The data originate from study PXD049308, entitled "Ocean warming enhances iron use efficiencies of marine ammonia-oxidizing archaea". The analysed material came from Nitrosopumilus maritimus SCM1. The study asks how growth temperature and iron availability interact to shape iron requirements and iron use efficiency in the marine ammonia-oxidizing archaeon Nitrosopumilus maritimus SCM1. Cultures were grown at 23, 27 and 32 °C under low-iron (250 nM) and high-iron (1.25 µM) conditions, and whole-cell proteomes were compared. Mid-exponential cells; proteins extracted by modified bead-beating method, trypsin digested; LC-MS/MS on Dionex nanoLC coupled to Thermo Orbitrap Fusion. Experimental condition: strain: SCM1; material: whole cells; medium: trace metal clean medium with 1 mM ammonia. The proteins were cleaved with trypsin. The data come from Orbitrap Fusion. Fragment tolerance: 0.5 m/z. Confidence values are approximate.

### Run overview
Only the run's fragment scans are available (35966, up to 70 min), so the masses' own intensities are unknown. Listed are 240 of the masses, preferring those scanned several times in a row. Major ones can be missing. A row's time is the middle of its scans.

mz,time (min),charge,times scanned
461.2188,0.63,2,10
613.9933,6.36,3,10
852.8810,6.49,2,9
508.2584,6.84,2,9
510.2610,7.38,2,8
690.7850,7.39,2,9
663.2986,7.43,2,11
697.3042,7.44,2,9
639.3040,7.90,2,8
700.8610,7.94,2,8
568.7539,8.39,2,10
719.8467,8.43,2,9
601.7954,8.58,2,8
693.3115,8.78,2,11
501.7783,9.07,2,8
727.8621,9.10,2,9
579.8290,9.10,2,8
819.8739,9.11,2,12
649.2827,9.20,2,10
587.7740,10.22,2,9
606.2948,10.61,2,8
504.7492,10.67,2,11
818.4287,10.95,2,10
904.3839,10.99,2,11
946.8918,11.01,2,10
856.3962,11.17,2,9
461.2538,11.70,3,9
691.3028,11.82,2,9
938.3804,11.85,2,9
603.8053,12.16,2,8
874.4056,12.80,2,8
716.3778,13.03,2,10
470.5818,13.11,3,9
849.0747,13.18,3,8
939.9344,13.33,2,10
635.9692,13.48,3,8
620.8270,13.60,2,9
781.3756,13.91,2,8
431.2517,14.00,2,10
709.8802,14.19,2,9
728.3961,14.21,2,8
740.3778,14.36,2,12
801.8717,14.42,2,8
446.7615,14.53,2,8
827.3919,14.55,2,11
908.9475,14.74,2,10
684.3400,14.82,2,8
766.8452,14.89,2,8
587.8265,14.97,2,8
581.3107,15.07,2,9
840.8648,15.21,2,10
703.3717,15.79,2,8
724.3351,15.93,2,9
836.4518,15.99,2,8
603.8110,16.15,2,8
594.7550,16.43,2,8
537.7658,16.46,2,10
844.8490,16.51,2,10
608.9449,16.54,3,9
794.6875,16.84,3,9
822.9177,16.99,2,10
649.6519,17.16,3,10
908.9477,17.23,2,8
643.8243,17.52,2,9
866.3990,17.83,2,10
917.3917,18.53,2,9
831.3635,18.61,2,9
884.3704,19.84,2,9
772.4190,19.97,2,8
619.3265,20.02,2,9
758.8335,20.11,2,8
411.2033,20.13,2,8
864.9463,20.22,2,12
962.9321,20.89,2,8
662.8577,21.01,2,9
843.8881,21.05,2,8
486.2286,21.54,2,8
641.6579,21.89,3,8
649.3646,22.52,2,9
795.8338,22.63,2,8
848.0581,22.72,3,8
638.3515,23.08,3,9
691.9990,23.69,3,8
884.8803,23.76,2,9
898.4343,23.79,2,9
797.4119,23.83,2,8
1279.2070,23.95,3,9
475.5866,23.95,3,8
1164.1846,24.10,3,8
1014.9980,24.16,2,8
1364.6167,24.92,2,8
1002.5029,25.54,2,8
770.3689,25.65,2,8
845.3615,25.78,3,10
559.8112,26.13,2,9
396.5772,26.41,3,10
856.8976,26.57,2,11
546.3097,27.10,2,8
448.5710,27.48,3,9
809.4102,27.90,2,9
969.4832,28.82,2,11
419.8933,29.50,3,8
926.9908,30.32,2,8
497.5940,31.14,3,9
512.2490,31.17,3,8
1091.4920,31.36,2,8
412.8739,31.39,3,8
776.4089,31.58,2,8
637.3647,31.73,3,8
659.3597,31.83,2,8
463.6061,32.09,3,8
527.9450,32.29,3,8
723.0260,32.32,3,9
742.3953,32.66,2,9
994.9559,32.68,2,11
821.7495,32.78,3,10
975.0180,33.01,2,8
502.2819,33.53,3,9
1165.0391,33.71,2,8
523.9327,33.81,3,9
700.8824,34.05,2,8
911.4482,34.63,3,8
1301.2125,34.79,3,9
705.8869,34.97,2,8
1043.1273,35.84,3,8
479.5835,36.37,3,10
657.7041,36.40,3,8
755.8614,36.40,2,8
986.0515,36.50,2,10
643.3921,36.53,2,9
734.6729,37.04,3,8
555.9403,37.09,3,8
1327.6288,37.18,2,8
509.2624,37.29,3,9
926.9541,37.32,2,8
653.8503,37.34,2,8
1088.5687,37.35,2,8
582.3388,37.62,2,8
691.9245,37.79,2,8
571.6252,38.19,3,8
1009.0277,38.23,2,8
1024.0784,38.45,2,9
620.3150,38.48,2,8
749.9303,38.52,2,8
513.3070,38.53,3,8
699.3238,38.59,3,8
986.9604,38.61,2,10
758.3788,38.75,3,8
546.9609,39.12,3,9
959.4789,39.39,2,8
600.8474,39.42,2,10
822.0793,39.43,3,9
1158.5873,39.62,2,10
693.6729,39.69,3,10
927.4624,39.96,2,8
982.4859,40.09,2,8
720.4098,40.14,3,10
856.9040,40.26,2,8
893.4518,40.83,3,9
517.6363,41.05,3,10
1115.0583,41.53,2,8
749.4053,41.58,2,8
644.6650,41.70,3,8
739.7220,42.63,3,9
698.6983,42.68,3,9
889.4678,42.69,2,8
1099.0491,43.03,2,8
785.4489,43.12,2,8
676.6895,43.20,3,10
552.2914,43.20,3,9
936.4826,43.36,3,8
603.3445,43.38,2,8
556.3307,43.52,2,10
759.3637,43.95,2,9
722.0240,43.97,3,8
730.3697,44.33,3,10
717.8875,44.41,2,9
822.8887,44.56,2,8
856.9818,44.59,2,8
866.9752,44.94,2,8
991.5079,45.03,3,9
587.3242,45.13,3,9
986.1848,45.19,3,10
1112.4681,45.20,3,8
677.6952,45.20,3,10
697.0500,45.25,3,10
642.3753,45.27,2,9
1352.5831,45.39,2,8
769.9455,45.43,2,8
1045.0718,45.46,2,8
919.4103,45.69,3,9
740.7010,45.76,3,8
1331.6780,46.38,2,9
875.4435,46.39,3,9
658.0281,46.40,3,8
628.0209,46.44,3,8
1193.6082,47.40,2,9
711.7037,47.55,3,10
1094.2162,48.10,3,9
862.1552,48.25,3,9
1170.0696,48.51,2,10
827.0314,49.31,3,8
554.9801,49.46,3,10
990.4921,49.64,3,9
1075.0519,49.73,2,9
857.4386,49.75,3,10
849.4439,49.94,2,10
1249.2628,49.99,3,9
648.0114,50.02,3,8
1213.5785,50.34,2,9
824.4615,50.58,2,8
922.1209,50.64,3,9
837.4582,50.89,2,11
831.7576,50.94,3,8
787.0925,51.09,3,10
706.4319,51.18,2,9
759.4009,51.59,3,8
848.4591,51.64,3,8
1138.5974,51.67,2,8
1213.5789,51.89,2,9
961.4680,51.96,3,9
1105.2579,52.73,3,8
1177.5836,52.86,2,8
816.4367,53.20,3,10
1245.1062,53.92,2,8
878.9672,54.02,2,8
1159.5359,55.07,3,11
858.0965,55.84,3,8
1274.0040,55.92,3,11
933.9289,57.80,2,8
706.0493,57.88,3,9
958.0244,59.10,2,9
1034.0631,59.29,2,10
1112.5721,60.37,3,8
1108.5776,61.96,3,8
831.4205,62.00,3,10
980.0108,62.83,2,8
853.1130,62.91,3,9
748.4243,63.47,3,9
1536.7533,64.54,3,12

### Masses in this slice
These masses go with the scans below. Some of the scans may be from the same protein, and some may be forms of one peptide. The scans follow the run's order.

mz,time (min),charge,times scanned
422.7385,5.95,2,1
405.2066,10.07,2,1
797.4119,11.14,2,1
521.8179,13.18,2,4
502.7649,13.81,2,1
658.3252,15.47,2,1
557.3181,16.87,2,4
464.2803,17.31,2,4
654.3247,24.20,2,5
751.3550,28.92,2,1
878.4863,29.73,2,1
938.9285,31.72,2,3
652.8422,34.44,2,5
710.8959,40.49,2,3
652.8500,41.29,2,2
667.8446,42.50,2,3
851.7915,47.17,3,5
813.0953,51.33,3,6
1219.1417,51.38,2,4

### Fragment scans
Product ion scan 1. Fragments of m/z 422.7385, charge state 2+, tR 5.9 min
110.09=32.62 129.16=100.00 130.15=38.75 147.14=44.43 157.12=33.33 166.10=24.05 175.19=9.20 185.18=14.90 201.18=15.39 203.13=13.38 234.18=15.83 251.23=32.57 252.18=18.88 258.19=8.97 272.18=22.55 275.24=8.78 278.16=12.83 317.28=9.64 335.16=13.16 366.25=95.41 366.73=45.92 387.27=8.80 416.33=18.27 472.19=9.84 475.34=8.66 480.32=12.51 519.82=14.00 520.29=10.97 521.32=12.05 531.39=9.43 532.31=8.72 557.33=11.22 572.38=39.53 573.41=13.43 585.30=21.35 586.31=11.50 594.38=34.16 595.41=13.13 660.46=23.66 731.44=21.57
Proposed peptide: IHNYGIK 0.99
Source protein: Carbamoyl phosphate synthase arginine-specific large chain (Nmar_1085, A9A4K3)
Fragment ions:
* 147.14 = y1
* 317.28 = y3
* 480.32 = y4
* 594.38 = y5
* 731.44 = y6
* 366.25 = y6++
* 251.23 = b2
* 585.30 = b5
* 129.16 = y1-H2O
* 557.33 = a5
* 110.09 = H immonium
* 595.41 = y5 M+1

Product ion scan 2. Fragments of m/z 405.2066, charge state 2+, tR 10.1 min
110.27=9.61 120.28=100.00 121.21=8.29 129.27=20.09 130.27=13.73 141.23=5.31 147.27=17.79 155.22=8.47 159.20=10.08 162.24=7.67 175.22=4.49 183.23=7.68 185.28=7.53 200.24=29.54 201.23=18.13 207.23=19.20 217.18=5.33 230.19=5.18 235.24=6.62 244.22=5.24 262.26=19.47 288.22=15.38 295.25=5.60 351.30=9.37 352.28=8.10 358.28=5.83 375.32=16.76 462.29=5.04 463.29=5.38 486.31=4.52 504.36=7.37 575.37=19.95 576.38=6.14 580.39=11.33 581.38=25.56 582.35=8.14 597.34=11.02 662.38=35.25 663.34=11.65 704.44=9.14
Proposed peptide: FSAELDK 0.99
Source protein: Carbamoyl phosphate synthase arginine-specific large chain (Nmar_1085, A9A4K3)
Fragment ions:
* 147.27 = y1
* 262.26 = y2
* 375.32 = y3
* 504.36 = y4
* 575.37 = y5
* 662.38 = y6
* 235.24 = b2
* 129.27 = y1-H2O
* 244.22 = y2-H2O
* 358.28 = y3-NH3
* 486.31 = y4-H2O
* 217.18 = b2-H2O
* 288.22 = b3-H2O
* 207.23 = a2
* 576.38 = y5 M+1

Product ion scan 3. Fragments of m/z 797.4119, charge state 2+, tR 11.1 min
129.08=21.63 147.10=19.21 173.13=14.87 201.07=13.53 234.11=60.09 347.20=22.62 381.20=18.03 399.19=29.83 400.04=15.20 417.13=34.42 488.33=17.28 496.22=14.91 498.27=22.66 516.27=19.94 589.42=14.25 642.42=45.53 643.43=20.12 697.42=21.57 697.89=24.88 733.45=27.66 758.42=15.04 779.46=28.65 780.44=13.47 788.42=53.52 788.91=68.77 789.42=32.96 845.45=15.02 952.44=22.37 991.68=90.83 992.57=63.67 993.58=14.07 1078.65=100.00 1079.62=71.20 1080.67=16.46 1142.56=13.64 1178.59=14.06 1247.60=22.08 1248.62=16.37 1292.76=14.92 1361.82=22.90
Proposed peptide: EATDVSPDHPVVISK 0.99
Source protein: Carbamoyl phosphate synthase arginine-specific large chain (Nmar_1085, A9A4K3)
Fragment ions:
* 147.10 = y1
* 234.11 = y2
* 347.20 = y3
* 642.42 = y6
* 779.46 = y7
* 991.68 = y9
* 496.22 = y9++
* 1078.65 = y10
* 589.42 = y11++
* 1292.76 = y12
* 697.42 = y13++
* 201.07 = b2
* 417.13 = b4
* 516.27 = b5
* 952.44 = b9
* 1247.60 = b12
* 129.08 = y1-H2O
* 381.20 = y7-H2O++
* 399.19 = b4-H2O
* 498.27 = b5-H2O
* 173.13 = a2
* 488.33 = a5
* 788.42 = precursor-H2O++
* 643.43 = y6 M+1
* 780.44 = y7 M+1
* 992.57 = y9 M+1
* 1079.62 = y10 M+1
* 1248.62 = b12 M+1

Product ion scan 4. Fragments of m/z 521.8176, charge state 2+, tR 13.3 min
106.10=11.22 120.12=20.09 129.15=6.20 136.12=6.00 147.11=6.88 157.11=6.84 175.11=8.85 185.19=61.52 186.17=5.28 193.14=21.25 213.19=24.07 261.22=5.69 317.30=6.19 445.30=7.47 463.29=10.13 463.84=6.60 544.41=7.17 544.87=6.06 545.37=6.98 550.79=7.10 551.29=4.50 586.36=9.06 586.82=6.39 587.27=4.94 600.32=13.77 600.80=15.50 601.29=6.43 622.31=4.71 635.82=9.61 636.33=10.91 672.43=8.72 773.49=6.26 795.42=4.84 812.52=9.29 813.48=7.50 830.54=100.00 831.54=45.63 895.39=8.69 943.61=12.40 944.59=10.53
Proposed peptide: VLGTQVQGIK 0.99
Source protein: Carbamoyl phosphate synthase arginine-specific large chain (Nmar_1085, A9A4K3)
Fragment ions:
* 147.11 = y1
* 317.30 = y3
* 445.30 = y4
* 544.41 = y5
* 672.43 = y6
* 773.49 = y7
* 830.54 = y8
* 943.61 = y9
* 213.19 = b2
* 129.15 = y1-H2O
* 812.52 = y8-H2O
* 463.29 = y9-H2O++
* 185.19 = a2
* 831.54 = y8 M+1

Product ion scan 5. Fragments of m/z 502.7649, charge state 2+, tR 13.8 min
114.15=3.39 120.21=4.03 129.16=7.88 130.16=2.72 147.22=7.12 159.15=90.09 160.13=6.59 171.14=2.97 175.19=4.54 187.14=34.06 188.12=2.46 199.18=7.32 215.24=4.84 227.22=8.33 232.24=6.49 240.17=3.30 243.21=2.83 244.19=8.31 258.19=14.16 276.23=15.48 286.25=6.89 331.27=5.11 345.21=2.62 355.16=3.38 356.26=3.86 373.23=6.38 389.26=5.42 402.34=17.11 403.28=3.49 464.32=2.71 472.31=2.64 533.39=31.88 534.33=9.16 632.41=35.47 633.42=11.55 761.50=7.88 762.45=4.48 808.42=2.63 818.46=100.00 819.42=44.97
Proposed peptide: SVGEVMAVGR 0.99
Source protein: Carbamoyl phosphate synthase arginine-specific large chain (Nmar_1085, A9A4K3)
Fragment ions:
* 175.19 = y1
* 232.24 = y2
* 331.27 = y3
* 402.34 = y4
* 533.39 = y5
* 632.41 = y6
* 761.50 = y7
* 818.46 = y8
* 187.14 = b2
* 244.19 = b3
* 373.23 = b4
* 472.31 = b5
* 215.24 = y2-NH3
* 227.22 = b3-NH3
* 355.16 = b4-H2O
* 159.15 = a2
* 345.21 = a4
* 403.28 = y4 M+1
* 534.33 = y5 M+1
* 633.42 = y6 M+1
* 762.45 = y7 M+1
* 819.42 = y8 M+1

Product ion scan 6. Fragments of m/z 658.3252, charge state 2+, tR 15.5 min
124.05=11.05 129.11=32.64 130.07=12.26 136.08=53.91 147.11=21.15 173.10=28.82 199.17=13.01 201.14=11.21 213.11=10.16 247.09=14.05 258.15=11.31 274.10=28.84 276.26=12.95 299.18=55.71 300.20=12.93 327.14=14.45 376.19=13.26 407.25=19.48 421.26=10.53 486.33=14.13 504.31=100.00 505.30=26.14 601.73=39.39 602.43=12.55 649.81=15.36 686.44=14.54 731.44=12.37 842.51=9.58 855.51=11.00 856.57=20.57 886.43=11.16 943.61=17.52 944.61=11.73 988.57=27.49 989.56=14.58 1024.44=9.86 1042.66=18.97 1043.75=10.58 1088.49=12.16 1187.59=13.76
Proposed peptide: YYEQNIPPYK via the M+1 peak 0.90
Source protein: Glycoside hydrolase family 42 N-terminal domain-containing protein (Nmar_1626, A9A644)
Fragment ions:
* 147.11 = y1
* 407.25 = y3
* 504.31 = y4
* 731.44 = y6
* 988.57 = y8
* 327.14 = b2
* 129.11 = y1-H2O
* 486.33 = y4-H2O
* 842.51 = y7-NH3
* 299.18 = a2
* 505.30 = y4 M+1
* 989.56 = y8 M+1

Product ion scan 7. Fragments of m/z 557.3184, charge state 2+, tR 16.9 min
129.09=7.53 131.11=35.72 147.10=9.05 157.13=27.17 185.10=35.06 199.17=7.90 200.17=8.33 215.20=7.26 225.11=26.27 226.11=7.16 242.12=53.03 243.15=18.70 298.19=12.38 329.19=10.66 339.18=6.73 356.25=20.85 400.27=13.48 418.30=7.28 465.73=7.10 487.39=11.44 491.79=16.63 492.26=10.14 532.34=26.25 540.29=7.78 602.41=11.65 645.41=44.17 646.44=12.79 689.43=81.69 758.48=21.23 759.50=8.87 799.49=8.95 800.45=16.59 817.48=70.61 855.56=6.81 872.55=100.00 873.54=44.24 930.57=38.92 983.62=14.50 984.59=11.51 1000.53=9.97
Proposed peptide: IQNILNAEAK 0.99
Source protein: Carbamoyl phosphate synthase arginine-specific large chain (Nmar_1085, A9A4K3)
Fragment ions:
* 147.10 = y1
* 418.30 = y4
* 532.34 = y5
* 645.41 = y6
* 758.48 = y7
* 872.55 = y8
* 1000.53 = y9
* 242.12 = b2
* 356.25 = b3
* 129.09 = y1-H2O
* 200.17 = y2-H2O
* 329.19 = y3-H2O
* 400.27 = y4-H2O
* 855.56 = y8-NH3
* 983.62 = y9-NH3
* 491.79 = y9-H2O++
* 225.11 = b2-NH3
* 339.18 = b3-NH3
* 646.44 = y6 M+1
* 759.50 = y7 M+1
* 873.54 = y8 M+1
* 984.59 = y9-NH3 M+1

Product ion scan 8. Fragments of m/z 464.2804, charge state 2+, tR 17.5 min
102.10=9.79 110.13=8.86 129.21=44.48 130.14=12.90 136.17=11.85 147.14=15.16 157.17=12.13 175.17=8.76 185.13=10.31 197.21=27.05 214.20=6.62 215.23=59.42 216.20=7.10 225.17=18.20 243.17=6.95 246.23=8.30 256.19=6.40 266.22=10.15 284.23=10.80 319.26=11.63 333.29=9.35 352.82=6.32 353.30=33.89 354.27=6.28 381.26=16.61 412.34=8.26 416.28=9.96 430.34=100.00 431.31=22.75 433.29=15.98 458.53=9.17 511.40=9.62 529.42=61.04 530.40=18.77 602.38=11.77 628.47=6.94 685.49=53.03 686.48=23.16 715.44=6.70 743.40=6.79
Proposed peptide: ELGVVPSVK 0.99
Source protein: Carbamoyl phosphate synthase arginine-specific large chain (Nmar_1085, A9A4K3)
Fragment ions:
* 147.14 = y1
* 246.23 = y2
* 333.29 = y3
* 430.34 = y4
* 529.42 = y5
* 628.47 = y6
* 685.49 = y7
* 243.17 = b2
* 129.21 = y1-H2O
* 412.34 = y4-H2O
* 511.40 = y5-H2O
* 256.19 = y5-H2O++
* 225.17 = b2-H2O
* 381.26 = b4-H2O
* 102.10 = a1
* 215.23 = a2
* 431.31 = y4 M+1
* 530.40 = y5 M+1
* 686.48 = y7 M+1

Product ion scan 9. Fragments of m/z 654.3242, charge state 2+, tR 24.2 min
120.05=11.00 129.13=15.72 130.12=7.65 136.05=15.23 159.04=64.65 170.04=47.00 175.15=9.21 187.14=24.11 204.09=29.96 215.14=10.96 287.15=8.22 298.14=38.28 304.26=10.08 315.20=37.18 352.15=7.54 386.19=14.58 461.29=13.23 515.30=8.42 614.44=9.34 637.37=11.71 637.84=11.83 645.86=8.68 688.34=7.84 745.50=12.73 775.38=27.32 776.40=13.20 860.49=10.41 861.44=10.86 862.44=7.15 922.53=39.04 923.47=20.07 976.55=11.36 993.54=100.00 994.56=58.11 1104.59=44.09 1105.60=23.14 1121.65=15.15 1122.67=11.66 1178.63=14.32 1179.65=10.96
Proposed peptide: WQAFSNLNEAK 0.99
Source protein: Carbamoyl phosphate synthase arginine-specific large chain (Nmar_1085, A9A4K3)
Fragment ions:
* 461.29 = y4
* 688.34 = y6
* 775.38 = y7
* 922.53 = y8
* 993.54 = y9
* 1121.65 = y10
* 315.20 = b2
* 386.19 = b3
* 129.13 = y1-H2O
* 976.55 = y9-NH3
* 1104.59 = y10-NH3
* 298.14 = b2-NH3
* 515.30 = b4-H2O
* 287.15 = a2
* 120.05 = F immonium
* 776.40 = y7 M+1
* 923.47 = y8 M+1
* 994.56 = y9 M+1
* 1105.60 = y10-NH3 M+1
* 1122.67 = y10 M+1

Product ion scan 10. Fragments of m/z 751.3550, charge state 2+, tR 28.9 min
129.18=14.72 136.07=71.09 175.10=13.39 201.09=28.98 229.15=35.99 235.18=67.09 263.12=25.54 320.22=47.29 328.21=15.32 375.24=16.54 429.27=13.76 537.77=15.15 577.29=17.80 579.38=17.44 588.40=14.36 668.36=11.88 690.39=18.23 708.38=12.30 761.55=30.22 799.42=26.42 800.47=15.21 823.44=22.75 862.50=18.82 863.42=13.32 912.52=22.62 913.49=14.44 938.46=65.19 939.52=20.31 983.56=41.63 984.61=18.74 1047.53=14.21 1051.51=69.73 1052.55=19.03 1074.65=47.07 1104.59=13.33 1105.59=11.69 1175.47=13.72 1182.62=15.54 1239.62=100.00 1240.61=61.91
Proposed peptide: YVGMLDDEYQIR 0.99
Source protein: Carbamoyl phosphate synthase arginine-specific large chain (Nmar_1085, A9A4K3)
Fragment ions:
* 175.10 = y1
* 579.38 = y4
* 708.38 = y5
* 823.44 = y6
* 938.46 = y7
* 1051.51 = y8
* 1182.62 = y9
* 1239.62 = y10
* 263.12 = b2
* 320.22 = b3
* 690.39 = y5-H2O
* 235.18 = a2
* 939.52 = y7 M+1
* 1052.55 = y8 M+1
* 1240.61 = y10 M+1

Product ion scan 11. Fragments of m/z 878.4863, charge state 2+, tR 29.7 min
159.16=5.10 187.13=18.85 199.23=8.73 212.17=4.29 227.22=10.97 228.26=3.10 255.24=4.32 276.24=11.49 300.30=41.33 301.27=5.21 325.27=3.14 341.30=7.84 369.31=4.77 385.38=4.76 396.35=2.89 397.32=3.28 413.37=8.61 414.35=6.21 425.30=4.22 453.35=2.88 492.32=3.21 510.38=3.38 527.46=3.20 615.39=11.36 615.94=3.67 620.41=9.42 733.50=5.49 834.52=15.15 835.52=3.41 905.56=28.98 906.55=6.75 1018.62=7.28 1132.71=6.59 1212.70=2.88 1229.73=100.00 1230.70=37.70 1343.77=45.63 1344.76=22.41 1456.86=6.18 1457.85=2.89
Proposed peptide: SVLINPNIATIQTDTR 0.99
Source protein: Carbamoyl phosphate synthase arginine-specific large chain (Nmar_1085, A9A4K3)
Fragment ions:
* 276.24 = y2
* 492.32 = y4
* 620.41 = y5
* 733.50 = y6
* 834.52 = y7
* 905.56 = y8
* 453.35 = y8++
* 1018.62 = y9
* 1132.71 = y10
* 1229.73 = y11
* 615.39 = y11++
* 1343.77 = y12
* 1456.86 = y13
* 187.13 = b2
* 300.30 = b3
* 413.37 = b4
* 527.46 = b5
* 1212.70 = y11-NH3
* 396.35 = b4-NH3
* 510.38 = b5-NH3
* 159.16 = a2
* 385.38 = a4
* 835.52 = y7 M+1
* 906.55 = y8 M+1
* 1230.70 = y11 M+1
* 1344.76 = y12 M+1
* 1457.85 = y13 M+1

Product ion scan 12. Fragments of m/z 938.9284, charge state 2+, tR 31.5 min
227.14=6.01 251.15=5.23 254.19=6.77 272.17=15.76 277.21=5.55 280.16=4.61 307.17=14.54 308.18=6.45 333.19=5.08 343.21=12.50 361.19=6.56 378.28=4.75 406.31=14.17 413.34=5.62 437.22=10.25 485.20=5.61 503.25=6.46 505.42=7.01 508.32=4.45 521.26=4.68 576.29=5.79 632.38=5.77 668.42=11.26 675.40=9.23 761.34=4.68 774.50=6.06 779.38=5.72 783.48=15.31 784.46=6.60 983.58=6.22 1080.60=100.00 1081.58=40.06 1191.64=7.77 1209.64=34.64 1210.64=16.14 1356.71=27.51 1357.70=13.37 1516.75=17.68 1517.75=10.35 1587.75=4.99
Proposed peptide: STTAC[Carbamidomethyl]FEPSLDYVVC[Carbamidomethyl]K 0.99
Source protein: Carbamoyl phosphate synthase arginine-specific large chain (Nmar_1085, A9A4K3)
Fragment ions:
* 307.17 = y2
* 406.31 = y3
* 505.42 = y4
* 783.48 = y6
* 983.58 = y8
* 1080.60 = y9
* 1209.64 = y10
* 1356.71 = y11
* 1516.75 = y12
* 1587.75 = y13
* 361.19 = b4
* 521.26 = b5
* 272.17 = b3-H2O
* 343.21 = b4-H2O
* 503.25 = b5-H2O
* 779.38 = b7-H2O
* 333.19 = a4
* 668.42 = y5 or b6
* 784.46 = y6 M+1
* 1081.58 = y9 M+1
* 1210.64 = y10 M+1
* 1357.70 = y11 M+1
* 1517.75 = y12 M+1

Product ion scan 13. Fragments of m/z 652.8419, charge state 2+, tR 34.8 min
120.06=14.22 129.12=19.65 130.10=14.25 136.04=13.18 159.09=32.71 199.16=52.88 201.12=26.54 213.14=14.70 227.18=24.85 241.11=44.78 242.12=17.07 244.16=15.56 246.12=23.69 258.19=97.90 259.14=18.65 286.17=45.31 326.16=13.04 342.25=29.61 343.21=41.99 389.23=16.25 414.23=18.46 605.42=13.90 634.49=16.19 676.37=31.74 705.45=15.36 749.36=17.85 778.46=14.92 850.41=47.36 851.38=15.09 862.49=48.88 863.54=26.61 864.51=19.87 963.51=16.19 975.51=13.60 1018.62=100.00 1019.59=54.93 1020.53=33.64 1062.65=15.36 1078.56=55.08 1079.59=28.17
Proposed peptide: LLDITDFENPK 0.99
Source protein: Carbamoyl phosphate synthase arginine-specific large chain (Nmar_1085, A9A4K3)
Fragment ions:
* 244.16 = y2
* 634.49 = y5
* 749.36 = y6
* 850.41 = y7
* 963.51 = y8
* 1078.56 = y9
* 227.18 = b2
* 342.25 = b3
* 129.12 = y1-H2O
* 199.16 = a2
* 120.06 = F immonium
* 851.38 = y7 M+1
* 1079.59 = y9 M+1

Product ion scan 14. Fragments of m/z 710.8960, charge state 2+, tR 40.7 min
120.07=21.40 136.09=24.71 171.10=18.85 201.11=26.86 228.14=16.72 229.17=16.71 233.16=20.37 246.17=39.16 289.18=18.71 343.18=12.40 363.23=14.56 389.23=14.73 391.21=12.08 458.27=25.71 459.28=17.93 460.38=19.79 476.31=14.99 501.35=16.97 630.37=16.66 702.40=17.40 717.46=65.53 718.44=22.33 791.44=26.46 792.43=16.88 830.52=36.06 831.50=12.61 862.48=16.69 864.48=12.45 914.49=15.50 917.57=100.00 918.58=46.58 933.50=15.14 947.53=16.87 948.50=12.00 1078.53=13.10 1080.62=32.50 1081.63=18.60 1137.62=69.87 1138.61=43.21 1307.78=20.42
Proposed peptide: IGLGYSLSELVNR 0.99
Source protein: Carbamoyl phosphate synthase arginine-specific large chain (Nmar_1085, A9A4K3)
Fragment ions:
* 289.18 = y2
* 501.35 = y4
* 630.37 = y5
* 717.46 = y6
* 830.52 = y7
* 917.57 = y8
* 1080.62 = y9
* 1137.62 = y10
* 1307.78 = y12
* 171.10 = b2
* 791.44 = b8
* 476.31 = a5
* 136.09 = Y immonium
* 718.44 = y6 M+1
* 792.43 = b8 M+1
* 831.50 = y7 M+1
* 918.58 = y8 M+1
* 1081.63 = y9 M+1
* 1138.61 = y10 M+1

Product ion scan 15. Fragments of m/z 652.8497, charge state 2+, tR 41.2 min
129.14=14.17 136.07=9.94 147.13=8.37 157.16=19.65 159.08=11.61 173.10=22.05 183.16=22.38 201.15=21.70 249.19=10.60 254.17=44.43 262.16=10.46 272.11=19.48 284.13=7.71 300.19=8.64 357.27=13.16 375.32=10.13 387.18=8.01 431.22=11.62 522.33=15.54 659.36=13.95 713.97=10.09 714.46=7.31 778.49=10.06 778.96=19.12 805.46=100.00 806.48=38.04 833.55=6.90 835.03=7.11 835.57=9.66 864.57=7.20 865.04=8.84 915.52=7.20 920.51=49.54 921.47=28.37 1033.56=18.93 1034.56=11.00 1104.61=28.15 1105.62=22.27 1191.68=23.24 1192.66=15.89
Proposed peptide: LSAIDPWFIDK 0.99
Source protein: Carbamoyl phosphate synthase arginine-specific large chain (Nmar_1085, A9A4K3)
Fragment ions:
* 147.13 = y1
* 262.16 = y2
* 375.32 = y3
* 522.33 = y4
* 805.46 = y6
* 920.51 = y7
* 1033.56 = y8
* 1104.61 = y9
* 1191.68 = y10
* 201.15 = b2
* 272.11 = b3
* 129.14 = y1-H2O
* 183.16 = b2-H2O
* 254.17 = b3-H2O
* 173.10 = a2
* 357.27 = a4 or y3-H2O
* 159.08 = W immonium
* 806.48 = y6 M+1
* 921.47 = y7 M+1
* 1034.56 = y8 M+1
* 1105.62 = y9 M+1
* 1192.66 = y10 M+1

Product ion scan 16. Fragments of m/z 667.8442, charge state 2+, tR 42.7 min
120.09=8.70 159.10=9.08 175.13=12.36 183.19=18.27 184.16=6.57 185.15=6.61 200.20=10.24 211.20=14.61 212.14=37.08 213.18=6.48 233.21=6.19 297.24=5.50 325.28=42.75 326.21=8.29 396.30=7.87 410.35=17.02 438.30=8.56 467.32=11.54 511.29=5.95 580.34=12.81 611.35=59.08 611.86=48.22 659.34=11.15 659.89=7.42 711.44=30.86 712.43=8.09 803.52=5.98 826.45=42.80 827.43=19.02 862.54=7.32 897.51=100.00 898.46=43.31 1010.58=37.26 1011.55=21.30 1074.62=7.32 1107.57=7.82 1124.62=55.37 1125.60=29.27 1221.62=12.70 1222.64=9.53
Proposed peptide: LPNIADMLYER 0.99
Source protein: Carbamoyl phosphate synthase arginine-specific large chain (Nmar_1085, A9A4K3)
Fragment ions:
* 175.13 = y1
* 467.32 = y3
* 580.34 = y4
* 711.44 = y5
* 826.45 = y6
* 897.51 = y7
* 1010.58 = y8
* 1124.62 = y9
* 1221.62 = y10
* 611.35 = y10++
* 211.20 = b2
* 325.28 = b3
* 438.30 = b4
* 1107.57 = y9-NH3
* 183.19 = a2
* 297.24 = a3
* 410.35 = a4
* 712.43 = y5 M+1
* 827.43 = y6 M+1
* 898.46 = y7 M+1
* 1011.55 = y8 M+1
* 1125.60 = y9 M+1
* 1222.64 = y10 M+1

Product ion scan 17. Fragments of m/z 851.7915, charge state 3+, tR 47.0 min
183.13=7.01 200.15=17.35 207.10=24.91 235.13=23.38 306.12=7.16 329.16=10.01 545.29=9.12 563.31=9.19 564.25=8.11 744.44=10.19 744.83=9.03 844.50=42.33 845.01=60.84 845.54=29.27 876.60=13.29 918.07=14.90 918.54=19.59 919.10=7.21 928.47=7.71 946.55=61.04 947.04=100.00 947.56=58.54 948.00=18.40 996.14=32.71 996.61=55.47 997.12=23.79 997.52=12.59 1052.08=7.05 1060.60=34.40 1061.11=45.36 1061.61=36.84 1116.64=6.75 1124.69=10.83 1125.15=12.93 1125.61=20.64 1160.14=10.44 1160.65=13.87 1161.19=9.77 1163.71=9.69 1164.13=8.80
Proposed peptide: SFAQEVGFPVIVRPSYVLSGAAMK 0.90
Source protein: Carbamoyl phosphate synthase arginine-specific large chain (Nmar_1085, A9A4K3)
Fragment ions:
* 844.50 = y16++
* 918.07 = y17++
* 946.55 = y18++
* 996.14 = y19++
* 1060.60 = y20++
* 1124.69 = y21++
* 1160.14 = y22++
* 235.13 = b2
* 306.12 = b3
* 563.31 = b5
* 545.29 = b5-H2O
* 207.10 = a2

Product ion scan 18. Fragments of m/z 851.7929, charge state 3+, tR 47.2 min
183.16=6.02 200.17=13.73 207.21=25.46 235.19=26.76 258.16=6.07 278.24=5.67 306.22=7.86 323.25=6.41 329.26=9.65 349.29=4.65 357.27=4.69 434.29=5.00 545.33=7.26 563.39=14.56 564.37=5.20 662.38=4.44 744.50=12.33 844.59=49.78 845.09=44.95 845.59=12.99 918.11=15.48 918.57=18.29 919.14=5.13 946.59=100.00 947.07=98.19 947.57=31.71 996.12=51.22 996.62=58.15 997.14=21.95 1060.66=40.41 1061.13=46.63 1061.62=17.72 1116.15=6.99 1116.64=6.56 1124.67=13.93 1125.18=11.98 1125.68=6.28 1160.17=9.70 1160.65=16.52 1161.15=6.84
The same precursor as scan 17 and at about the same time. Recurring here: scan 17's b3, b5, y16++, y17++, y18++, y20++, y21++ and y22++.
Proposed peptide: SFAQEVGFPVIVRPSYVLSGAAMK 0.90
Source protein: Carbamoyl phosphate synthase arginine-specific large chain (Nmar_1085, A9A4K3)
Fragment ions:
* 349.29 = y3
* 844.59 = y16++
* 918.11 = y17++
* 946.59 = y18++
* 1060.66 = y20++
* 1124.67 = y21++
* 1160.17 = y22++
* 235.19 = b2
* 306.22 = b3
* 434.29 = b4
* 563.39 = b5
* 662.38 = b6
* 545.33 = b5-H2O
* 207.21 = a2
* 744.50 = y21-H2O+++ or y21-NH3+++

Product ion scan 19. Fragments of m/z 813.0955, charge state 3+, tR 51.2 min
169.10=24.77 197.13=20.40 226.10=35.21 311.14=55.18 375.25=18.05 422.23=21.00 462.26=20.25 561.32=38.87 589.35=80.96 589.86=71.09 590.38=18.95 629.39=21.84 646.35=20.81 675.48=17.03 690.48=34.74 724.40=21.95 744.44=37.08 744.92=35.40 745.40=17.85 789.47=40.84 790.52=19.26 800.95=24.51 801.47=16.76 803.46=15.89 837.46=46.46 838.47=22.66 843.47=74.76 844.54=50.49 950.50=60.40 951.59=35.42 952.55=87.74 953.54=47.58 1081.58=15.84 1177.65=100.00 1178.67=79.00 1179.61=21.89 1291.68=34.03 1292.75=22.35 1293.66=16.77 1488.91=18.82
Proposed peptide: FADQVYLLPVNPQYVESVVEK 0.99
Source protein: Carbamoyl phosphate synthase arginine-specific large chain (Nmar_1085, A9A4K3)
Fragment ions:
* 375.25 = y3
* 690.48 = y6
* 789.47 = y7
* 952.55 = y8
* 1177.65 = y10
* 589.35 = y10++
* 1291.68 = y11
* 646.35 = y11++
* 744.44 = y13++
* 800.95 = y14++
* 462.26 = b4
* 724.40 = b6
* 837.46 = b7
* 950.50 = b8
* 1081.58 = b19++
* 561.32 = y5 or b5
* 790.52 = y7 M+1
* 838.47 = b7 M+1
* 951.59 = b8 M+1
* 953.54 = y8 M+1
* 1178.67 = y10 M+1
* 1292.75 = y11 M+1

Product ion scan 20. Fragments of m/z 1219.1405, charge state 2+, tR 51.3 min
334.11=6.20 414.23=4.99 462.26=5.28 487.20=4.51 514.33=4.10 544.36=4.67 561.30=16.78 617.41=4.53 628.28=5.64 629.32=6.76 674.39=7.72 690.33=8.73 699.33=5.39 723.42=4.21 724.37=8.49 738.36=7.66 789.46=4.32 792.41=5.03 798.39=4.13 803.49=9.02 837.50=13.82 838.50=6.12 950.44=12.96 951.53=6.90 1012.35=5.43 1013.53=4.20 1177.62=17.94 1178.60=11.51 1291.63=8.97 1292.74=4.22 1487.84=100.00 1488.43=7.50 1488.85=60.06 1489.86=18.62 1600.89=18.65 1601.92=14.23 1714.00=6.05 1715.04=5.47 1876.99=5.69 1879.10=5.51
Same neutral mass as scan 19, at another charge and at about the same time. Recurring here: scan 19's b4, b6, b7, b8, y6, y7, y10 and y11.
Proposed peptide: FADQVYLLPVNPQYVESVVEK 0.99
Source protein: Carbamoyl phosphate synthase arginine-specific large chain (Nmar_1085, A9A4K3)
Fragment ions:
* 690.33 = y6
* 789.46 = y7
* 1177.62 = y10
* 1291.63 = y11
* 1487.84 = y13
* 1600.89 = y14
* 1714.00 = y15
* 334.11 = b3
* 462.26 = b4
* 724.37 = b6
* 837.50 = b7
* 950.44 = b8
* 561.30 = b5 or y5
* 838.50 = b7 M+1
* 951.53 = b8 M+1
* 1178.60 = y10 M+1
* 1292.74 = y11 M+1
* 1601.92 = y14 M+1
* 1715.04 = y15 M+1

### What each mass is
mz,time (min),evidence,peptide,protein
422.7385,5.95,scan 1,IHNYGIK,Carbamoyl phosphate synthase arginine-specific large chain (A9A4K3)
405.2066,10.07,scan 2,FSAELDK,Carbamoyl phosphate synthase arginine-specific large chain (A9A4K3)
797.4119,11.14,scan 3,EATDVSPDHPVVISK,Carbamoyl phosphate synthase arginine-specific large chain (A9A4K3)
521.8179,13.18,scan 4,VLGTQVQGIK,Carbamoyl phosphate synthase arginine-specific large chain (A9A4K3)
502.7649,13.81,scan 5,SVGEVMAVGR,Carbamoyl phosphate synthase arginine-specific large chain (A9A4K3)
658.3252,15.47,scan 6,YYEQNIPPYK via the M+1 peak,Glycoside hydrolase family 42 N-terminal domain-containing protein (A9A644)
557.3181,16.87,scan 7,IQNILNAEAK,Carbamoyl phosphate synthase arginine-specific large chain (A9A4K3)
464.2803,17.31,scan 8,ELGVVPSVK,Carbamoyl phosphate synthase arginine-specific large chain (A9A4K3)
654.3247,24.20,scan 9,WQAFSNLNEAK,Carbamoyl phosphate synthase arginine-specific large chain (A9A4K3)
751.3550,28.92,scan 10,YVGMLDDEYQIR,Carbamoyl phosphate synthase arginine-specific large chain (A9A4K3)
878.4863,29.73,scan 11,SVLINPNIATIQTDTR,Carbamoyl phosphate synthase arginine-specific large chain (A9A4K3)
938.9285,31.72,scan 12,STTAC[Carbamidomethyl]FEPSLDYVVC[Carbamidomethyl]K,Carbamoyl phosphate synthase arginine-specific large chain (A9A4K3)
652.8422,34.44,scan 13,LLDITDFENPK,Carbamoyl phosphate synthase arginine-specific large chain (A9A4K3)
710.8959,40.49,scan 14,IGLGYSLSELVNR,Carbamoyl phosphate synthase arginine-specific large chain (A9A4K3)
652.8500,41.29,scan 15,LSAIDPWFIDK,Carbamoyl phosphate synthase arginine-specific large chain (A9A4K3)
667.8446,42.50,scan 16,LPNIADMLYER,Carbamoyl phosphate synthase arginine-specific large chain (A9A4K3)
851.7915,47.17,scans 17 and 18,SFAQEVGFPVIVRPSYVLSGAAMK,Carbamoyl phosphate synthase arginine-specific large chain (A9A4K3)
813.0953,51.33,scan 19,FADQVYLLPVNPQYVESVVEK,Carbamoyl phosphate synthase arginine-specific large chain (A9A4K3)
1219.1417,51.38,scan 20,FADQVYLLPVNPQYVESVVEK,Carbamoyl phosphate synthase arginine-specific large chain (A9A4K3)

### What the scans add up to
- Scans 1, 2, 3, 4, 5, 7, 8, 9, 10, 11, 12, 13, 14, 15, 16, 17, 18, 19 and 20: 17 peptides of Carbamoyl phosphate synthase arginine-specific large chain (Nmar_1085, A9A4K3). These scans cover residues 44-80, 115-124, 325-337, 341-356, 378-387, 453-473, 514-522, 623-633, 675-681, 689-723, 737-751, 882-888, 998-1008 and 1025-1036 of its 1080 residues.